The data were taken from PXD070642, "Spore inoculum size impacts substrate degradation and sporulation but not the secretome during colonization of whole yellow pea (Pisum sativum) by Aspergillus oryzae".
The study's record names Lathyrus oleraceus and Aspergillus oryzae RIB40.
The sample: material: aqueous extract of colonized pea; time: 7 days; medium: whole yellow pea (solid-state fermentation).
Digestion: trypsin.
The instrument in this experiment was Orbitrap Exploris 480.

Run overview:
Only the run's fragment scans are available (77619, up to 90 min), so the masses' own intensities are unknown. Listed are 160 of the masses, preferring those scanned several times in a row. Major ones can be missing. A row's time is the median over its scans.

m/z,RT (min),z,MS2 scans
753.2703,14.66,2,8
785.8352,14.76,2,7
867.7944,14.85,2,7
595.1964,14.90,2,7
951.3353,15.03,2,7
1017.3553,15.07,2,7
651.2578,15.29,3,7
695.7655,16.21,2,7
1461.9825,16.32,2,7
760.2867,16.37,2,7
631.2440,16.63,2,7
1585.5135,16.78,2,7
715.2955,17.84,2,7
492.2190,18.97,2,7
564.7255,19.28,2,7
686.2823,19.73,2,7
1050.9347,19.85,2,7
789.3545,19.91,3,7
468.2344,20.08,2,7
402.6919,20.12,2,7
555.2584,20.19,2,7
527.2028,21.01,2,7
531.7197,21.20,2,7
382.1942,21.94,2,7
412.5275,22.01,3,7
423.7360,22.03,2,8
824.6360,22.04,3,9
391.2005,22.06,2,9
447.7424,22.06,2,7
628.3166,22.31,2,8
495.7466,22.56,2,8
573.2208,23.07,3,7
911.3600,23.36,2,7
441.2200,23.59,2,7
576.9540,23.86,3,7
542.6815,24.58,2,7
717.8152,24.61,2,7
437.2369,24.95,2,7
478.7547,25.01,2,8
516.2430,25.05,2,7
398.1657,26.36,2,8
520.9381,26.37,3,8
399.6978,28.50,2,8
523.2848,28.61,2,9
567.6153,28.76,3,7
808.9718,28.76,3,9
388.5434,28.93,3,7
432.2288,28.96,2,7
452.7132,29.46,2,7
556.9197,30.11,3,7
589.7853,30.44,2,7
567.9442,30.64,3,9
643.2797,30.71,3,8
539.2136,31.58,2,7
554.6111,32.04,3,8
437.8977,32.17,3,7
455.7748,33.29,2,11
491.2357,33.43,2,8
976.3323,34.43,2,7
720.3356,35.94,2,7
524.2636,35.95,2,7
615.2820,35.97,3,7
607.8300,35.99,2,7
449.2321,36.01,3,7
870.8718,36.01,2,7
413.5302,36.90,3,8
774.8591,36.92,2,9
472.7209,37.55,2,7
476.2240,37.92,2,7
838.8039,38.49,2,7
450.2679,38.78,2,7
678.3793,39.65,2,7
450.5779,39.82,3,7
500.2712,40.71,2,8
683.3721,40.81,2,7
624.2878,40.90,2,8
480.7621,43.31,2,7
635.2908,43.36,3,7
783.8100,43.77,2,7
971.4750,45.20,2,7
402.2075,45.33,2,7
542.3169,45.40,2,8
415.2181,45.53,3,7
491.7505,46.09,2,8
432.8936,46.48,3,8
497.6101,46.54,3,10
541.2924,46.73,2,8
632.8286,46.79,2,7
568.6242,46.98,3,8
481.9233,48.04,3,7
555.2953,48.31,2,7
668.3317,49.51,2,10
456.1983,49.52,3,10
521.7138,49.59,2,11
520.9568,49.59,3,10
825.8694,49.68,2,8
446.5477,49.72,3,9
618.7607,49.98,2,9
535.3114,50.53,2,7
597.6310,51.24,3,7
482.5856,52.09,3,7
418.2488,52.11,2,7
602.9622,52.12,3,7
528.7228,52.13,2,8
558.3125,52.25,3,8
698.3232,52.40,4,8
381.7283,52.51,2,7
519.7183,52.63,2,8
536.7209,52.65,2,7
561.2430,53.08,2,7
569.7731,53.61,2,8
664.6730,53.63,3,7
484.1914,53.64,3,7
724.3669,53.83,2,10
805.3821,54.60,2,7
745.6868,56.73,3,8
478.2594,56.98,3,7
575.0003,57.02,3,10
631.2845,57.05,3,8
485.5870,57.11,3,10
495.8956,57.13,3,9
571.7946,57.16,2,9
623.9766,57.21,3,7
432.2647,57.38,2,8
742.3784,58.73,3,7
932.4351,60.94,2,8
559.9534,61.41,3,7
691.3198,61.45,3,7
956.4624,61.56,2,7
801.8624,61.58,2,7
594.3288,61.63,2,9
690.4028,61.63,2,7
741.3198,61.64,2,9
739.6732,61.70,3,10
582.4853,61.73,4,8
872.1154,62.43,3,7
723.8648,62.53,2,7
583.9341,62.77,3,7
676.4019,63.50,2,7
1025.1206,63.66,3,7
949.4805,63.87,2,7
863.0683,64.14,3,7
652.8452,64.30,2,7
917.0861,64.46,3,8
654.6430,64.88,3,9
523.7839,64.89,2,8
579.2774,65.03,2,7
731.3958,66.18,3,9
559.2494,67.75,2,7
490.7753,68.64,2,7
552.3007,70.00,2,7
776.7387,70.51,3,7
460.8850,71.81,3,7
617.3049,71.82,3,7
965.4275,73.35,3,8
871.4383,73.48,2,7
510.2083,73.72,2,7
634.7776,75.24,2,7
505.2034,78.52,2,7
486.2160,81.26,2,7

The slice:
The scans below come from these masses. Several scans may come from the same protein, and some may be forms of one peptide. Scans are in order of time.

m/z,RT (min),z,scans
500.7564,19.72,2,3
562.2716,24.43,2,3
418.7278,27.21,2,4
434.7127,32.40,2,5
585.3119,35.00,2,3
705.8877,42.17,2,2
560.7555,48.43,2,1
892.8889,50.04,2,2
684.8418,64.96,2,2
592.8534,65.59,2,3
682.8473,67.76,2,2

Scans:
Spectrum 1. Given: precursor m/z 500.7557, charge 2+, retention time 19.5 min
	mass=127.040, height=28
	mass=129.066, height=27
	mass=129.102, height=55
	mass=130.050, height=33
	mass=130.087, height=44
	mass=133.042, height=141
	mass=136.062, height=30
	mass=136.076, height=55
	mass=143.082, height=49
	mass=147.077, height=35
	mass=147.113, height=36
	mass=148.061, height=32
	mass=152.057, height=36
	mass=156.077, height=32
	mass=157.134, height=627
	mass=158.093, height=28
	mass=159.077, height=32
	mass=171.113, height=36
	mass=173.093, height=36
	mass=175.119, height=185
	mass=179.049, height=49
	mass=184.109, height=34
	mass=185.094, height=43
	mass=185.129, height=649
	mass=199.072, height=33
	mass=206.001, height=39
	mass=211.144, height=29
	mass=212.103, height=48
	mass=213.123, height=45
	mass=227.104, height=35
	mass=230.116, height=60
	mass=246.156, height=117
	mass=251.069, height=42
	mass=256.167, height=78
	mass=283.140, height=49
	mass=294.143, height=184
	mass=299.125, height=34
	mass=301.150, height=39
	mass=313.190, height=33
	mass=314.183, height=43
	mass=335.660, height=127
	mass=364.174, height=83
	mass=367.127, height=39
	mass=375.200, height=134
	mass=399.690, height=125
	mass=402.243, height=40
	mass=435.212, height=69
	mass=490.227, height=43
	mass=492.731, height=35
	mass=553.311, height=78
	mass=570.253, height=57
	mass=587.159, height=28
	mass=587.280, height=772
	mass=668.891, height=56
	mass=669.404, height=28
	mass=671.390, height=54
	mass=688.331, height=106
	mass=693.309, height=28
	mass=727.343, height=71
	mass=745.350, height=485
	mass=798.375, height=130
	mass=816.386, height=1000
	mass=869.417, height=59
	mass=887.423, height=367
Peptide: LAAGTPDEAR
Confidence: confident
Labelled peaks: 129.066 = int(AG), 143.082 = int(AA), 157.134 = a2+, 158.093 = y1-NH3+, 159.077 = int(GT), 175.119 = y1+, 185.129 = b2+, 246.156 = y2+, 256.167 = b3+, 294.143 = y5++, 301.150 = int(AAGT), 313.190 = b4+, 335.660 = y6-H2O++, 364.174 = y7-H2O++, 375.200 = y3+, 399.690 = y8-H2O++, 435.212 = y9-H2O++, 490.227 = y4+, 570.253 = y5-NH3+, 587.280 = y5+, 688.331 = y6+, 727.343 = y7-H2O+, 745.350 = y7+, 798.375 = y8-H2O+, 816.386 = y8+, 869.417 = y9-H2O+, 887.423 = y9+

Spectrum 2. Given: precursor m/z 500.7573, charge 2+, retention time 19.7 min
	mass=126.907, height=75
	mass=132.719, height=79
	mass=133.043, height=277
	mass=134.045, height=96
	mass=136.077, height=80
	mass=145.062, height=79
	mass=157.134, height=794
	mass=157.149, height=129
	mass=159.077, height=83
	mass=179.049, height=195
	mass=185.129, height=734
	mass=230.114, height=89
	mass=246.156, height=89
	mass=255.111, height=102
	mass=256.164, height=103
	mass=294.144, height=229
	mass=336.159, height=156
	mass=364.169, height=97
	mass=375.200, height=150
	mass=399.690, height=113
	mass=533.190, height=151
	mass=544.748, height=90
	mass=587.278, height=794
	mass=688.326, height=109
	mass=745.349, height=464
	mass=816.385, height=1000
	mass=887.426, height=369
The same precursor as scan 1 and at about the same time. Shared peaks include that scan's y2+, y3+, y5+, y5++, y6+, y7+, y8+ and y9+.
Peptide: LAAGTPDEAR
Confidence: confident
Labelled peaks: 157.134 = a2+, 159.077 = int(GT), 185.129 = b2+, 230.114 = int(AGT), 246.156 = y2+, 256.164 = b3+, 294.144 = y5++, 364.169 = y7-H2O++, 375.200 = y3+, 399.690 = y8-H2O++, 587.278 = y5+, 688.326 = y6+, 745.349 = y7+, 816.385 = y8+, 887.426 = y9+

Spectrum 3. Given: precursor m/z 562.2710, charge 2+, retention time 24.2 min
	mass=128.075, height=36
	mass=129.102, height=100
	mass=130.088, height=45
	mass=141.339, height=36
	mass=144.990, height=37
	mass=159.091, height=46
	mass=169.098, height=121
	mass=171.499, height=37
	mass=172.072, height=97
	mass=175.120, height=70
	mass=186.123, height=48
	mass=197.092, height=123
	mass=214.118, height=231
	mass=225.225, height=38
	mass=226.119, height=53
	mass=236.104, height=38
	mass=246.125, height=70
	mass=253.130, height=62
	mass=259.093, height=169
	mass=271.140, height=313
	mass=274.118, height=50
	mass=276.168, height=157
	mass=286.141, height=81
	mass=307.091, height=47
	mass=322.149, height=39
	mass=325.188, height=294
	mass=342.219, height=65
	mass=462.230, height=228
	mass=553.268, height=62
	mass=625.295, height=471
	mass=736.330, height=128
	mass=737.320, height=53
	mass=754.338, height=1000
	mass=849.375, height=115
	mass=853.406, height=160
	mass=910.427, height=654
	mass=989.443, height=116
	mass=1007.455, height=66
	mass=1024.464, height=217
Peptide: VNGVEYGETR
Confidence: confident
Labelled peaks: 172.072 = int(NG), 175.120 = y1+, 186.123 = a2+, 197.092 = b2-NH3+, 214.118 = b2+, 253.130 = b3-H2O+, 271.140 = b3+, 276.168 = y2+, 286.141 = int(GVE), 462.230 = y4+, 553.268 = p-H2O++, 625.295 = y5+, 736.330 = y6-H2O+, 737.320 = y6-NH3+, 754.338 = y6+, 853.406 = y7+, 910.427 = y8+, 1007.455 = y9-NH3+, 1024.464 = y9+

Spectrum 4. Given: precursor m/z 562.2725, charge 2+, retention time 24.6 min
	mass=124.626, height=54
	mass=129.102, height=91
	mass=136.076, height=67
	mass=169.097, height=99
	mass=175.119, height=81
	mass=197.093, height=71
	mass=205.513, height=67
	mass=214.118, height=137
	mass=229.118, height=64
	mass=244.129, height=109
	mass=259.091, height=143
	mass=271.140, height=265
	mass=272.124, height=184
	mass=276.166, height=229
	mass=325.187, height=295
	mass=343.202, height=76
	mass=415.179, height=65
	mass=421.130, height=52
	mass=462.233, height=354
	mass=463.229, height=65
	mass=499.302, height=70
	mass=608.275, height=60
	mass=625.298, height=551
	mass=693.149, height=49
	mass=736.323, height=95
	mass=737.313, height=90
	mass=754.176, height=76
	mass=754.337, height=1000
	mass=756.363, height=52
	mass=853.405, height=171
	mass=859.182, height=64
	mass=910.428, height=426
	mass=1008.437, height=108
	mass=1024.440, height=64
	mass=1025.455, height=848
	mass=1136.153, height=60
Same precursor as scan 3 and at about the same time. Shared peaks include scan 3's b3+, y1+, y2+, y4+, y5+, y6+, y7+ and y8+.
Peptide: VNGVEYGETR
Confidence: confident
Labelled peaks: 136.076 = Imm-Y, 175.119 = y1+, 197.093 = b2-NH3+, 214.118 = b2+, 229.118 = int(VE), 271.140 = b3+, 276.166 = y2+, 462.233 = y4+, 608.275 = y5-NH3+, 625.298 = y5+, 736.323 = y6-H2O+, 737.313 = y6-NH3+, 754.337 = y6+, 853.405 = y7+, 910.428 = y8+

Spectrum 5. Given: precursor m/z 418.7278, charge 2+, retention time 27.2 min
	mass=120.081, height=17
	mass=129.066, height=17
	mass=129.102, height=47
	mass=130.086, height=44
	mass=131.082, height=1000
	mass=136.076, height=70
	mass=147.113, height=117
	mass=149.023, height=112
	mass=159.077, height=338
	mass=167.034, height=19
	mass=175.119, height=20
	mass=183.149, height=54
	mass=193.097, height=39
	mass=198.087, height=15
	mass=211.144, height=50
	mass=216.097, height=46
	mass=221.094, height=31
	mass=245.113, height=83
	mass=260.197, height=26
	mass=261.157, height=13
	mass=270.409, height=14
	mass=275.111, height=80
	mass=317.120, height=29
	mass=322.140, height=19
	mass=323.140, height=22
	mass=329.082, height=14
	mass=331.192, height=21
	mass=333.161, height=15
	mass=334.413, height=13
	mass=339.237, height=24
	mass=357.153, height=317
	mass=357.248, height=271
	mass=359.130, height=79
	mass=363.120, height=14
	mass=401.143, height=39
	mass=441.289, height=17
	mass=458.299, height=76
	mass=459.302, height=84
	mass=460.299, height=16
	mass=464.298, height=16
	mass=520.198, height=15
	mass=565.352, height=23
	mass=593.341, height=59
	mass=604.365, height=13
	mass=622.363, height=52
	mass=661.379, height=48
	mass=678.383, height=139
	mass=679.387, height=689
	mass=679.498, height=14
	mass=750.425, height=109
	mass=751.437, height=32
Peptide: SAGYTPLK
Confidence: confident
Labelled peaks: 129.066 = int(AG), 129.102 = y1-H2O+, 130.086 = y1-NH3+, 131.082 = a2+, 136.076 = Imm-Y, 147.113 = y1+, 159.077 = b2+, 183.149 = int(PL-CO), 193.097 = int(GY-CO), 198.087 = b3-H2O+, 211.144 = int(PL), 216.097 = b3+, 221.094 = int(GY), 260.197 = y2+, 322.140 = int(GYT), 339.237 = y3-H2O+, 357.248 = y3+, 458.299 = y4+, 678.383 = y6+

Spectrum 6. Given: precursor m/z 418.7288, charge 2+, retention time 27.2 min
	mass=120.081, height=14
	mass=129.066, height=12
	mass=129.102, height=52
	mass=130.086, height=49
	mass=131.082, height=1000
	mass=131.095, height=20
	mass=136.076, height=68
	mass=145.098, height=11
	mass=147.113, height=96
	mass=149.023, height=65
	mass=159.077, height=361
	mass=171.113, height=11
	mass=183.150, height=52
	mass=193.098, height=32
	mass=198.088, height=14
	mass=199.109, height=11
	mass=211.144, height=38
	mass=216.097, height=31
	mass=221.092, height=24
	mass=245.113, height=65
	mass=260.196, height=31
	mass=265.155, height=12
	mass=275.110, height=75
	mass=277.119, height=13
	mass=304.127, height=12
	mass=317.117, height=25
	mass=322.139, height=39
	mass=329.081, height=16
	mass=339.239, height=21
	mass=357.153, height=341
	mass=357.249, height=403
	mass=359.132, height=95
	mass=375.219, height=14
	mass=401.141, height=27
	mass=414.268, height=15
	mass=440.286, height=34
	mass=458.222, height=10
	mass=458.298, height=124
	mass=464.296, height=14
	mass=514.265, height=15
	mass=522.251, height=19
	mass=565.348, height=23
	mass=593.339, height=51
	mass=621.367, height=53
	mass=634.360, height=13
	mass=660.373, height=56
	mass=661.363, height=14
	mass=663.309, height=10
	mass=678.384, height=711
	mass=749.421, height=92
Same precursor as scan 5 and at about the same time. Shared peaks include that scan's b2+, b3+, y1+, y2+, y3+, y4+ and y6+.
Peptide: SAGYTPLK
Confidence: confident
Labelled peaks: 129.066 = int(AG), 129.102 = y1-H2O+, 130.086 = y1-NH3+, 131.082 = a2+, 136.076 = Imm-Y, 147.113 = y1+, 159.077 = b2+, 171.113 = int(TP-CO), 183.150 = int(PL-CO), 193.098 = int(GY-CO), 198.088 = b3-H2O+, 199.109 = int(TP), 211.144 = int(PL), 216.097 = b3+, 221.092 = int(GY), 260.196 = y2+, 304.127 = int(GYT-H2O), 322.139 = int(GYT), 339.239 = y3-H2O+, 357.249 = y3+, 375.219 = y7++, 440.286 = y4-H2O+, 458.298 = y4+, 621.367 = y5+, 660.373 = y6-H2O+, 661.363 = y6-NH3+, 678.384 = y6+, 749.421 = y7+

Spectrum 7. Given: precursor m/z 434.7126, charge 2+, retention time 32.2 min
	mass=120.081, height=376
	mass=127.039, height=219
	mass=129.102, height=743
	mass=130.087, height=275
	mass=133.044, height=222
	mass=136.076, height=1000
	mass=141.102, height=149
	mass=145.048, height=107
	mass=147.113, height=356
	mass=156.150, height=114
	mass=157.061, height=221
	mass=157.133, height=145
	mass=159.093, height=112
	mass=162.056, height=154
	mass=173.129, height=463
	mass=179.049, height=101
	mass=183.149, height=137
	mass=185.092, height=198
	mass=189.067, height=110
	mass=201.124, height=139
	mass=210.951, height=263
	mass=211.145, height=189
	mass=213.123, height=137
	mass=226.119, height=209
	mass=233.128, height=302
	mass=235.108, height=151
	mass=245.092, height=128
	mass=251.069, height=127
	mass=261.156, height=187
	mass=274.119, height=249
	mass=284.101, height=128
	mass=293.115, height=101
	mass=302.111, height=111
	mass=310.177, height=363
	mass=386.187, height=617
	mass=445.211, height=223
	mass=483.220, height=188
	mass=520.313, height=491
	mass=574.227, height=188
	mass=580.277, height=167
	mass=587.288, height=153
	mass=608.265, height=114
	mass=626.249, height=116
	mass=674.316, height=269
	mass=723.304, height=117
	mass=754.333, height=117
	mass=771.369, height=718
Peptide: PPSYYNK
Confidence: confident
Labelled peaks: 129.102 = y1-H2O+, 130.087 = y1-NH3+, 136.076 = Imm-Y, 147.113 = y1+, 261.156 = y2+, 386.187 = y6++, 445.211 = b4+, 580.277 = a5+, 587.288 = y4+, 608.265 = b5+, 674.316 = y5+, 754.333 = y6-NH3+, 771.369 = y6+

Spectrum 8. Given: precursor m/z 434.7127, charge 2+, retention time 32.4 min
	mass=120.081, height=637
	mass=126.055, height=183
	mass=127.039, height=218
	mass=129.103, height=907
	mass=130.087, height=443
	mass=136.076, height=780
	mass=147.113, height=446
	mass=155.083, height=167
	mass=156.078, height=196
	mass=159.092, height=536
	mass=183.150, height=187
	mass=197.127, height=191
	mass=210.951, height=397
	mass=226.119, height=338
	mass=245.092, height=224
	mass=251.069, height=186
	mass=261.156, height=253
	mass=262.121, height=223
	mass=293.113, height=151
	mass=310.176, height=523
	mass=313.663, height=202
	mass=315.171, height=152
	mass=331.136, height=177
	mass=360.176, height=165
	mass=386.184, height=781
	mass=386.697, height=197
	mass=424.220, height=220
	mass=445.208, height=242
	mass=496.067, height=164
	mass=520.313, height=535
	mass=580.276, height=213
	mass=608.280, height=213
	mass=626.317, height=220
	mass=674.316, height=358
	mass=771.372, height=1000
Same precursor as scan 7 and at about the same time. Recurring here: scan 7's b4+, b5+, y1+, y2+, y5+, y6+ and y6++.
Peptide: PPSYYNK
Confidence: confident
Labelled peaks: 129.103 = y1-H2O+, 130.087 = y1-NH3+, 136.076 = Imm-Y, 147.113 = y1+, 261.156 = y2+, 386.184 = y6++, 424.220 = y3+, 445.208 = b4+, 580.276 = a5+, 608.280 = b5+, 674.316 = y5+, 771.372 = y6+

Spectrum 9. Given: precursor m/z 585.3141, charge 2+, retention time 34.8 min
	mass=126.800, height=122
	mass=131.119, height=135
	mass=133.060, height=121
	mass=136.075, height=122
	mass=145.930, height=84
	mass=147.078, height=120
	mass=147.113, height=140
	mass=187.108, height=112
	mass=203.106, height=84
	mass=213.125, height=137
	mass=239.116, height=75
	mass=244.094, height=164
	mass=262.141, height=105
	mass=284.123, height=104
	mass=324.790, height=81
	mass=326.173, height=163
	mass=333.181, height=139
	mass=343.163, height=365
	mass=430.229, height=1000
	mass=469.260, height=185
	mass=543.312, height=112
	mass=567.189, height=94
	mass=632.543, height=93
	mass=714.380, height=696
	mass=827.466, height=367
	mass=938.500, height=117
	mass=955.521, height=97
Peptide: VDQLGNIPADK
Confidence: confident
Labelled peaks: 147.113 = y1+, 187.108 = a2+, 244.094 = int(DQ), 262.141 = y2+, 284.123 = int(PAD), 333.181 = y3+, 343.163 = b3+, 430.229 = y4+, 469.260 = y9-H2O++, 543.312 = y5+, 714.380 = y7+, 827.466 = y8+, 938.500 = y9-NH3+, 955.521 = y9+

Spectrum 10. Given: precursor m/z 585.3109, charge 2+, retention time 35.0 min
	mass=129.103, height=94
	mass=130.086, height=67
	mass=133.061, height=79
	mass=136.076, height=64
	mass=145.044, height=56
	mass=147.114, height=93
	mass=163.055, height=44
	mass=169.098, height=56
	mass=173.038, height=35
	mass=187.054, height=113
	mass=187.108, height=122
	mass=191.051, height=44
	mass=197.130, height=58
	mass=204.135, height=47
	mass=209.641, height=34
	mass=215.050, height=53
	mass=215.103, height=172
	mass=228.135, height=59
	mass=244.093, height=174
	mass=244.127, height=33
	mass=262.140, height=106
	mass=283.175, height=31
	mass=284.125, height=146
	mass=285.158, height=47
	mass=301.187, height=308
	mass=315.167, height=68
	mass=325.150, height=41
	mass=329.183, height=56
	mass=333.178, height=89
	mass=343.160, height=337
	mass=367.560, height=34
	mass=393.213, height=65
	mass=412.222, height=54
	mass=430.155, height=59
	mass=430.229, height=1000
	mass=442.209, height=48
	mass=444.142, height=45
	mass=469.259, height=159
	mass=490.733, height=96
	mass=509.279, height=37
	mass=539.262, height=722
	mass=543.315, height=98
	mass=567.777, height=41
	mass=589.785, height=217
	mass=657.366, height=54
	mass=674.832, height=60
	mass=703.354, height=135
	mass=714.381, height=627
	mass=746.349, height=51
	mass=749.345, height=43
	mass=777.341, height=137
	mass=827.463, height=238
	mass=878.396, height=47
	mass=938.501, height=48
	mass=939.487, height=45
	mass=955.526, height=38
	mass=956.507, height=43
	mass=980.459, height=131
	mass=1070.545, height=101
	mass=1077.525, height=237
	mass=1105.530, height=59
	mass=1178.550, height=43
The same precursor as scan 9 and at about the same time. The peaks in common include scan 9's y1+, y2+, y3+, y4+, y5+, y7+, y8+ and y9+.
Peptide: VDQLGNIPADK
Confidence: confident
Labelled peaks: 129.103 = y1-H2O+, 130.086 = y1-NH3+, 147.114 = y1+, 169.098 = int(PA), 187.108 = a2+, 215.103 = b2+, 228.135 = int(NI), 244.093 = int(DQ), 244.127 = y2-H2O+, 262.140 = y2+, 284.125 = int(PAD), 285.158 = int(LGN), 315.167 = a3+, 325.150 = b3-H2O+, 329.183 = y6++, 333.178 = y3+, 343.160 = b3+, 412.222 = y4-H2O+, 430.229 = y4+, 469.259 = y9-H2O++, 543.315 = y5+, 657.366 = y6+, 714.381 = y7+, 827.463 = y8+, 938.501 = y9-NH3+, 955.526 = y9+, 1070.545 = y10+

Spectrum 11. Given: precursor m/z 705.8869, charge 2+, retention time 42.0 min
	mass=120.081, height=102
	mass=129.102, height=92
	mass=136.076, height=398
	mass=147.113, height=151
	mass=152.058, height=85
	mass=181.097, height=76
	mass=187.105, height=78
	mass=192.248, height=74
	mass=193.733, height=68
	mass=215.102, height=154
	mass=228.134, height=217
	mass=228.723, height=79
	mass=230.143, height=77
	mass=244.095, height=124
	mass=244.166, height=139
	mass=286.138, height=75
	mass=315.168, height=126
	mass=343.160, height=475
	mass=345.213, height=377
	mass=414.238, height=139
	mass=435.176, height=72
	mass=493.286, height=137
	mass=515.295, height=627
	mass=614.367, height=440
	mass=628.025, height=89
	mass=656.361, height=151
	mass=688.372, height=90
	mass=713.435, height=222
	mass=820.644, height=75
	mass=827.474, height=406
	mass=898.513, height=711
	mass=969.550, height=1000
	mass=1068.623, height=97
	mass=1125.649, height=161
Peptide: VDAGVAANVVPATAR
Confidence: confident
Labelled peaks: 187.105 = a2+, 215.102 = b2+, 228.134 = int(AGV), 244.095 = int(DAG), 286.138 = b3+, 315.168 = a4+, 343.160 = b4+, 414.238 = y8++, 515.295 = y5+, 614.367 = y6+, 656.361 = y14++, 713.435 = y7+, 827.474 = y8+, 898.513 = y9+, 969.550 = y10+, 1068.623 = y11+, 1125.649 = y12+

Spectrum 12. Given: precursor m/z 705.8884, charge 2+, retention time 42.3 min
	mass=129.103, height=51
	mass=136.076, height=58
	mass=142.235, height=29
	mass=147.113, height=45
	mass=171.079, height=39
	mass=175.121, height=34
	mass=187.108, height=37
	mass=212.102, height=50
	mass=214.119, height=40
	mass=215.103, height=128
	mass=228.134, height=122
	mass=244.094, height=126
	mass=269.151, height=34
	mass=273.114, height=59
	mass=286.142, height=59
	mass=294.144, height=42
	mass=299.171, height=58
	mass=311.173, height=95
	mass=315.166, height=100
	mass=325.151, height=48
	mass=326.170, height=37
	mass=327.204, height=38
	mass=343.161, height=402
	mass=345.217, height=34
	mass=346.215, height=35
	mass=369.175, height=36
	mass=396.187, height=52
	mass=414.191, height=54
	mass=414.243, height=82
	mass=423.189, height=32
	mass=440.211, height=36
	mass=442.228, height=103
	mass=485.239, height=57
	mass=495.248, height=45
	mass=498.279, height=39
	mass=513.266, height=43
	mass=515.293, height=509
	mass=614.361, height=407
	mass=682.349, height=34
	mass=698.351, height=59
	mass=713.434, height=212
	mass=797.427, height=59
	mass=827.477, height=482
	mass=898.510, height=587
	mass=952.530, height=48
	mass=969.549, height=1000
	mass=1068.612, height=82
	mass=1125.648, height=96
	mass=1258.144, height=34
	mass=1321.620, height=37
The same precursor as scan 11 and at about the same time. Shared peaks include scan 11's y6+, y7+, y8+, y8++, y9+, y10+, y11+ and y12+.
Peptide: VDAGVAANVVPATAR
Confidence: confident
Labelled peaks: 175.121 = y1+, 187.108 = a2+, 214.119 = int(NV), 215.103 = b2+, 228.134 = int(AGV), 244.094 = int(DAG), 286.142 = b3+, 299.171 = int(AGVA), 315.166 = a4+, 325.151 = b4-H2O+, 343.161 = b4+, 414.243 = y8++, 442.228 = b5+, 495.248 = b6-H2O+, 513.266 = b6+, 515.293 = y5+, 614.361 = y6+, 698.351 = b8+, 713.434 = y7+, 797.427 = b9+, 827.477 = y8+, 898.510 = y9+, 952.530 = y10-NH3+, 969.549 = y10+, 1068.612 = y11+, 1125.648 = y12+

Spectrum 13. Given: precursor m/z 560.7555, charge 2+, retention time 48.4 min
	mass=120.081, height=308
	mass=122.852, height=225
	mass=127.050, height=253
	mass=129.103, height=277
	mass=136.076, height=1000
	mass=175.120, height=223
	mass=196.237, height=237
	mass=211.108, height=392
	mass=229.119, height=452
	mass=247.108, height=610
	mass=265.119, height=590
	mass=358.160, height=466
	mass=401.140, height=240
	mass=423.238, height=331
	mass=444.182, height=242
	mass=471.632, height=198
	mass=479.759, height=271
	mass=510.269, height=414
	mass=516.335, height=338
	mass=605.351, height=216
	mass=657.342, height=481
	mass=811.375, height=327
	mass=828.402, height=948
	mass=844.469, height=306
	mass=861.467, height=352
Peptide: EYGNFSFTR
Confidence: confident
Labelled peaks: 120.081 = Imm-F, 136.076 = Imm-Y, 175.120 = y1+, 265.119 = a2+, 423.238 = y3+, 510.269 = y4+, 657.342 = y5+, 811.375 = y7-NH3+, 828.402 = y7+

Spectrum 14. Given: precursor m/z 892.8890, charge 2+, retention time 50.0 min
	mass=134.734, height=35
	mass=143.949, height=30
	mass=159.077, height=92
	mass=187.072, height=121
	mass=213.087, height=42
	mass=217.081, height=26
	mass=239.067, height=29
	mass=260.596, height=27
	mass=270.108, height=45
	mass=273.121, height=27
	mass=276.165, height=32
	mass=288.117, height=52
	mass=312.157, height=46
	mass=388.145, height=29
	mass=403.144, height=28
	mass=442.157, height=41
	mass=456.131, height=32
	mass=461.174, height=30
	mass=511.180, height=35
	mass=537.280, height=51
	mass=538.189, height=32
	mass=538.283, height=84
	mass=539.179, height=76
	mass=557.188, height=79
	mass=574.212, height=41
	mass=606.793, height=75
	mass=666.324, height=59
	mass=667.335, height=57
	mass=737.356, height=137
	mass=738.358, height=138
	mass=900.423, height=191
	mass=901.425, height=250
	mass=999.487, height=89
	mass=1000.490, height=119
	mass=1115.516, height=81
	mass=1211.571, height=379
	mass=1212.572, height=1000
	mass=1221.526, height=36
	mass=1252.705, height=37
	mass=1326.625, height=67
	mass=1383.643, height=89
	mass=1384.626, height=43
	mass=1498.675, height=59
Peptide: DATDGNPDVYAEFNTR
Confidence: confident
Labelled peaks: 159.077 = a2+, 187.072 = b2+, 270.108 = b3-H2O+, 276.165 = y2+, 288.117 = b3+, 312.157 = int(PDV), 388.145 = int(TDGN), 403.144 = b4+, 442.157 = b5-H2O+, 537.280 = y4+, 557.188 = b6-NH3+, 574.212 = b6+, 666.324 = y5+, 737.356 = y6+, 900.423 = y7+, 999.487 = y8+, 1211.571 = y10+

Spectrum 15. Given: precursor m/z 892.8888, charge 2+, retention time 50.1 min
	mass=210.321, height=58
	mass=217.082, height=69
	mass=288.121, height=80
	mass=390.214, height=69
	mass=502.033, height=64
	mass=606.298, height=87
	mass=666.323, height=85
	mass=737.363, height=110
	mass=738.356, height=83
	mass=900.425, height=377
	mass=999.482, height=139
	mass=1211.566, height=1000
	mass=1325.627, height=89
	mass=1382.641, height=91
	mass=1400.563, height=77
The same precursor as scan 14 and at about the same time. Shared peaks include that scan's b3+, y5+, y6+, y7+, y8+ and y10+.
Peptide: DATDGNPDVYAEFNTR
Confidence: confident
Labelled peaks: 217.082 = int(TD), 288.121 = b3+, 390.214 = y3+, 606.298 = y10++, 666.323 = y5+, 737.363 = y6+, 900.425 = y7+, 999.482 = y8+, 1211.566 = y10+, 1325.627 = y11+, 1382.641 = y12+

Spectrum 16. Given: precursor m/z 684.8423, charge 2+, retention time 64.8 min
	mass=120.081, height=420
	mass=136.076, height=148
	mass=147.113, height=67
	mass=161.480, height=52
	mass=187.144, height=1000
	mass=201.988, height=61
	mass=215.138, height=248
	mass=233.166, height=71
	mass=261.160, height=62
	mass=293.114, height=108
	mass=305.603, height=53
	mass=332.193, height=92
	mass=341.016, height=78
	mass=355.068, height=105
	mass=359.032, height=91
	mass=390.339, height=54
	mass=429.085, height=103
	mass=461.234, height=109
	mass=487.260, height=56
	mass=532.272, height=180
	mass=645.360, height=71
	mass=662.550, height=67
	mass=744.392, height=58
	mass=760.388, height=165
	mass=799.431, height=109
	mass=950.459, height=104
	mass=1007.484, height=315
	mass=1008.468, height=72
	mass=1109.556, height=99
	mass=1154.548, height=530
Peptide: TIFGW(kyn)DIAEGQK
Confidence: fairly confident
Labelled peaks: 120.081 = Imm-F, 147.113 = y1+, 187.144 = a2+, 215.138 = b2+, 233.166 = int(IF-CO), 261.160 = int(IF), 332.193 = y3+, 461.234 = y4+, 532.272 = y5+, 645.360 = y6+, 760.388 = y7+, 950.459 = y8+, 1007.484 = y9+, 1154.548 = y10+

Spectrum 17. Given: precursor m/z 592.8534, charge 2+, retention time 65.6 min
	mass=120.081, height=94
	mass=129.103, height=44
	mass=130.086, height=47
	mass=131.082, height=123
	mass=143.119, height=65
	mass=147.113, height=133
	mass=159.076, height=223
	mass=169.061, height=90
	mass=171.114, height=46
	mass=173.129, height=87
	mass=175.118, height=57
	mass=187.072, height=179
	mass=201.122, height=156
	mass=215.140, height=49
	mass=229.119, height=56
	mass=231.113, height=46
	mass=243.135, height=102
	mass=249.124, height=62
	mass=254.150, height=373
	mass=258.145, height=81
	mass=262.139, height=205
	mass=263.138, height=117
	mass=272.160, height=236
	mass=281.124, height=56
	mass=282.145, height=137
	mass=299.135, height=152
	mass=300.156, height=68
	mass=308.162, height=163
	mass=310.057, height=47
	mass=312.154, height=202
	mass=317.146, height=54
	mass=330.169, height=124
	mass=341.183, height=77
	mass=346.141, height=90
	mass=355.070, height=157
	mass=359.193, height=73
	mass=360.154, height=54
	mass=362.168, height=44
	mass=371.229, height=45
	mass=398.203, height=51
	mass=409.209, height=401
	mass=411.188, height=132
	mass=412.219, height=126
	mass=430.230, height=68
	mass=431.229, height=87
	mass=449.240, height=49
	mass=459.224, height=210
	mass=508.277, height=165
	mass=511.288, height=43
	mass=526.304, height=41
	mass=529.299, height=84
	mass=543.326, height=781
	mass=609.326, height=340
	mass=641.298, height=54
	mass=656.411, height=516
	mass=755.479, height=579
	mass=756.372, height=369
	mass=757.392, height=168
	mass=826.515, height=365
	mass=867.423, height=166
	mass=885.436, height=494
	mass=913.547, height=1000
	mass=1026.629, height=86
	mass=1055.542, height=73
Peptide: SAISAVLPALSR
Confidence: confident
Labelled peaks: 131.082 = a2+, 143.119 = int(AV-CO), 159.076 = b2+, 171.114 = int(AV), 173.129 = int(IS-CO), 175.118 = y1+, 201.122 = int(IS), 254.150 = b3-H2O+, 258.145 = int(SAV), 272.160 = b3+, 341.183 = b4-H2O+, 359.193 = b4+, 371.229 = int(ISAV), 412.219 = b5-H2O+, 430.230 = b5+, 511.288 = b6-H2O+, 526.304 = y5-NH3+, 529.299 = b6+, 543.326 = y5+, 656.411 = y6+, 755.479 = y7+, 826.515 = y8+, 913.547 = y9+, 1026.629 = y10+

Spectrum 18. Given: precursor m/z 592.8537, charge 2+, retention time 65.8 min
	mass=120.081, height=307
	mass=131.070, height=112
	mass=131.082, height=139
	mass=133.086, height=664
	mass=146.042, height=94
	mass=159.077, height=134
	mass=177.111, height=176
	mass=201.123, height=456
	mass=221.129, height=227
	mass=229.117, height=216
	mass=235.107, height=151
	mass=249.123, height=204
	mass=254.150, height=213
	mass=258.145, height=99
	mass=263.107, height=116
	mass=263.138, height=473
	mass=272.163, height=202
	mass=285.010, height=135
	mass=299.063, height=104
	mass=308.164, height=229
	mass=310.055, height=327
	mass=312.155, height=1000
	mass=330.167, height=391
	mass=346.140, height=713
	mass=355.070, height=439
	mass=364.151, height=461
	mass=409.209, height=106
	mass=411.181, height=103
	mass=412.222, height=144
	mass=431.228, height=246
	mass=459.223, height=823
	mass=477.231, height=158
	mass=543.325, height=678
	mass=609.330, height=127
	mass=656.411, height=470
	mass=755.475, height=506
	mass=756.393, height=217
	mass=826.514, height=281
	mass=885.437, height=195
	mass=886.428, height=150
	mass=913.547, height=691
Same precursor as scan 17 and at about the same time. The peaks in common include that scan's b2+, b3+, y5+, y6+, y7+, y8+ and y9+.
Peptide: SAISAVLPALSR
Confidence: confident
Labelled peaks: 131.082 = a2+, 159.077 = b2+, 254.150 = b3-H2O+, 258.145 = int(SAV), 272.163 = b3+, 412.222 = b5-H2O+, 543.325 = y5+, 656.411 = y6+, 755.475 = y7+, 826.514 = y8+, 913.547 = y9+

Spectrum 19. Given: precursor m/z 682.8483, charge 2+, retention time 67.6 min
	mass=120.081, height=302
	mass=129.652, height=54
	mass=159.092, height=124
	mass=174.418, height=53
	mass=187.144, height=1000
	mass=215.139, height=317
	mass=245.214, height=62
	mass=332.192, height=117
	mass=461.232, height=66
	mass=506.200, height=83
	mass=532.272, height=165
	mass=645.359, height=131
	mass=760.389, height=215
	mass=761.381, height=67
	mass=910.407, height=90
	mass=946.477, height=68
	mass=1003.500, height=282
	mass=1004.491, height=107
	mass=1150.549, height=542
Compared with scan 16, this peptide measures about 3.99 Da lighter. Shared peaks include that scan's b2+, y3+, y4+, y5+, y6+ and y7+. Moved by the same mass: scan 16's y8+ to 946.477, y9+ to 1003.500, y10+ to 1150.549.
Peptide: TIFGWDIAEGQK
Confidence: confident
Labelled peaks: 120.081 = Imm-F, 159.092 = Imm-W, 187.144 = a2+, 215.139 = b2+, 332.192 = y3+, 461.232 = y4+, 532.272 = y5+, 645.359 = y6+, 760.389 = y7+, 946.477 = y8+, 1003.500 = y9+, 1150.549 = y10+

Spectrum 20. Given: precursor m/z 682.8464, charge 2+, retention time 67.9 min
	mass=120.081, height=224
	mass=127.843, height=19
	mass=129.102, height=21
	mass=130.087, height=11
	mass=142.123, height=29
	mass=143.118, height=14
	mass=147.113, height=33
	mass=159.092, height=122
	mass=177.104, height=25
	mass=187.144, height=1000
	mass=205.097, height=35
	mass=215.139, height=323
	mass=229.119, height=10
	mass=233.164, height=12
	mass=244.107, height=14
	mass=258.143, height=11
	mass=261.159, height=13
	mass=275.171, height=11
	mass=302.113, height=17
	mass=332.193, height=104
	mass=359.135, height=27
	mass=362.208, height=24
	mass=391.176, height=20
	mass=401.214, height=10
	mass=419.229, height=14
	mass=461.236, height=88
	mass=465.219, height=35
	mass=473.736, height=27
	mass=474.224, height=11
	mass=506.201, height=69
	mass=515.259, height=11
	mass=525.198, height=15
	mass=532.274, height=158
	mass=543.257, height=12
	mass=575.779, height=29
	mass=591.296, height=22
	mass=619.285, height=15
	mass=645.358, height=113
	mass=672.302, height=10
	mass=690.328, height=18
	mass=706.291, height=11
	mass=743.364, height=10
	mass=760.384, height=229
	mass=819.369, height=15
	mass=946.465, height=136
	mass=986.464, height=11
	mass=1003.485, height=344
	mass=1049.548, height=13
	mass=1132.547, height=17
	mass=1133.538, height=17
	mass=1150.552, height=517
The same precursor as scan 19 and at about the same time. Recurring here: that scan's y3+, y4+, y5+, y6+, y7+, y8+, y9+ and y10+.
Peptide: TIFGWDIAEGQK
Confidence: confident
Labelled peaks: 120.081 = Imm-F, 129.102 = y1-H2O+, 130.087 = y1-NH3+, 147.113 = y1+, 159.092 = Imm-W, 177.104 = int(FG-CO), 187.144 = a2+, 205.097 = int(FG), 215.139 = b2+, 229.119 = int(DI), 233.164 = int(IF-CO), 244.107 = int(GW), 258.143 = y2-NH3+, 261.159 = int(IF), 275.171 = y2+, 302.113 = int(WD), 332.193 = y3+, 359.135 = int(GWD), 362.208 = b3+, 391.176 = int(FGW), 401.214 = b4-H2O+, 419.229 = b4+, 461.236 = y4+, 465.219 = y8-NH3++, 473.736 = y8++, 506.201 = int(FGWD), 532.274 = y5+, 575.779 = y10++, 645.358 = y6+, 743.364 = y7-NH3+, 760.384 = y7+, 946.465 = y8+, 986.464 = y9-NH3+, 1003.485 = y9+, 1132.547 = y10-H2O+, 1133.538 = y10-NH3+, 1150.552 = y10+

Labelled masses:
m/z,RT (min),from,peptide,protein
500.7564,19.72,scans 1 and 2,LAAGTPDEAR,AO090003000058
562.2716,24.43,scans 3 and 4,VNGVEYGETR,Carboxypeptidase (Q2TZ11)
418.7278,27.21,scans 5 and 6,SAGYTPLK,Carboxypeptidase (Q2TZ11)
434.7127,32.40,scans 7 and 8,PPSYYNK,Carboxypeptidase (Q2TZ11)
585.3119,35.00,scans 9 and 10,VDQLGNIPADK,AO090003000058
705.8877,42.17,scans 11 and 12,VDAGVAANVVPATAR,AO090003000058
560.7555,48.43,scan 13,EYGNFSFTR,Carboxypeptidase (Q2TZ11)
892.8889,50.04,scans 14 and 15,DATDGNPDVYAEFNTR,AO090003000058
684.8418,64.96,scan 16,TIFGW(kyn)DIAEGQK,Carboxypeptidase (Q2TZ11)
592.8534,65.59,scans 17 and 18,SAISAVLPALSR,AO090003000058
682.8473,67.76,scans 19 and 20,TIFGWDIAEGQK,Carboxypeptidase (Q2TZ11)

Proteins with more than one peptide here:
- Scans 1, 2, 9, 10, 11, 12, 14, 15, 17 and 18: 5 peptides of Probable carboxypeptidase AO090003000058 (AO090003000058, Q2UMC1). These scans cover residues 252-274, 293-307, 314-323 and 332-347 of its 430 residues.
- Scans 3, 4, 5, 6, 7, 8, 13, 16, 19 and 20: 5 peptides of Carboxypeptidase (AO090103000026, Q2TZ11). These scans cover residues 368-374, 460-486 and 509-520 of its 555 residues.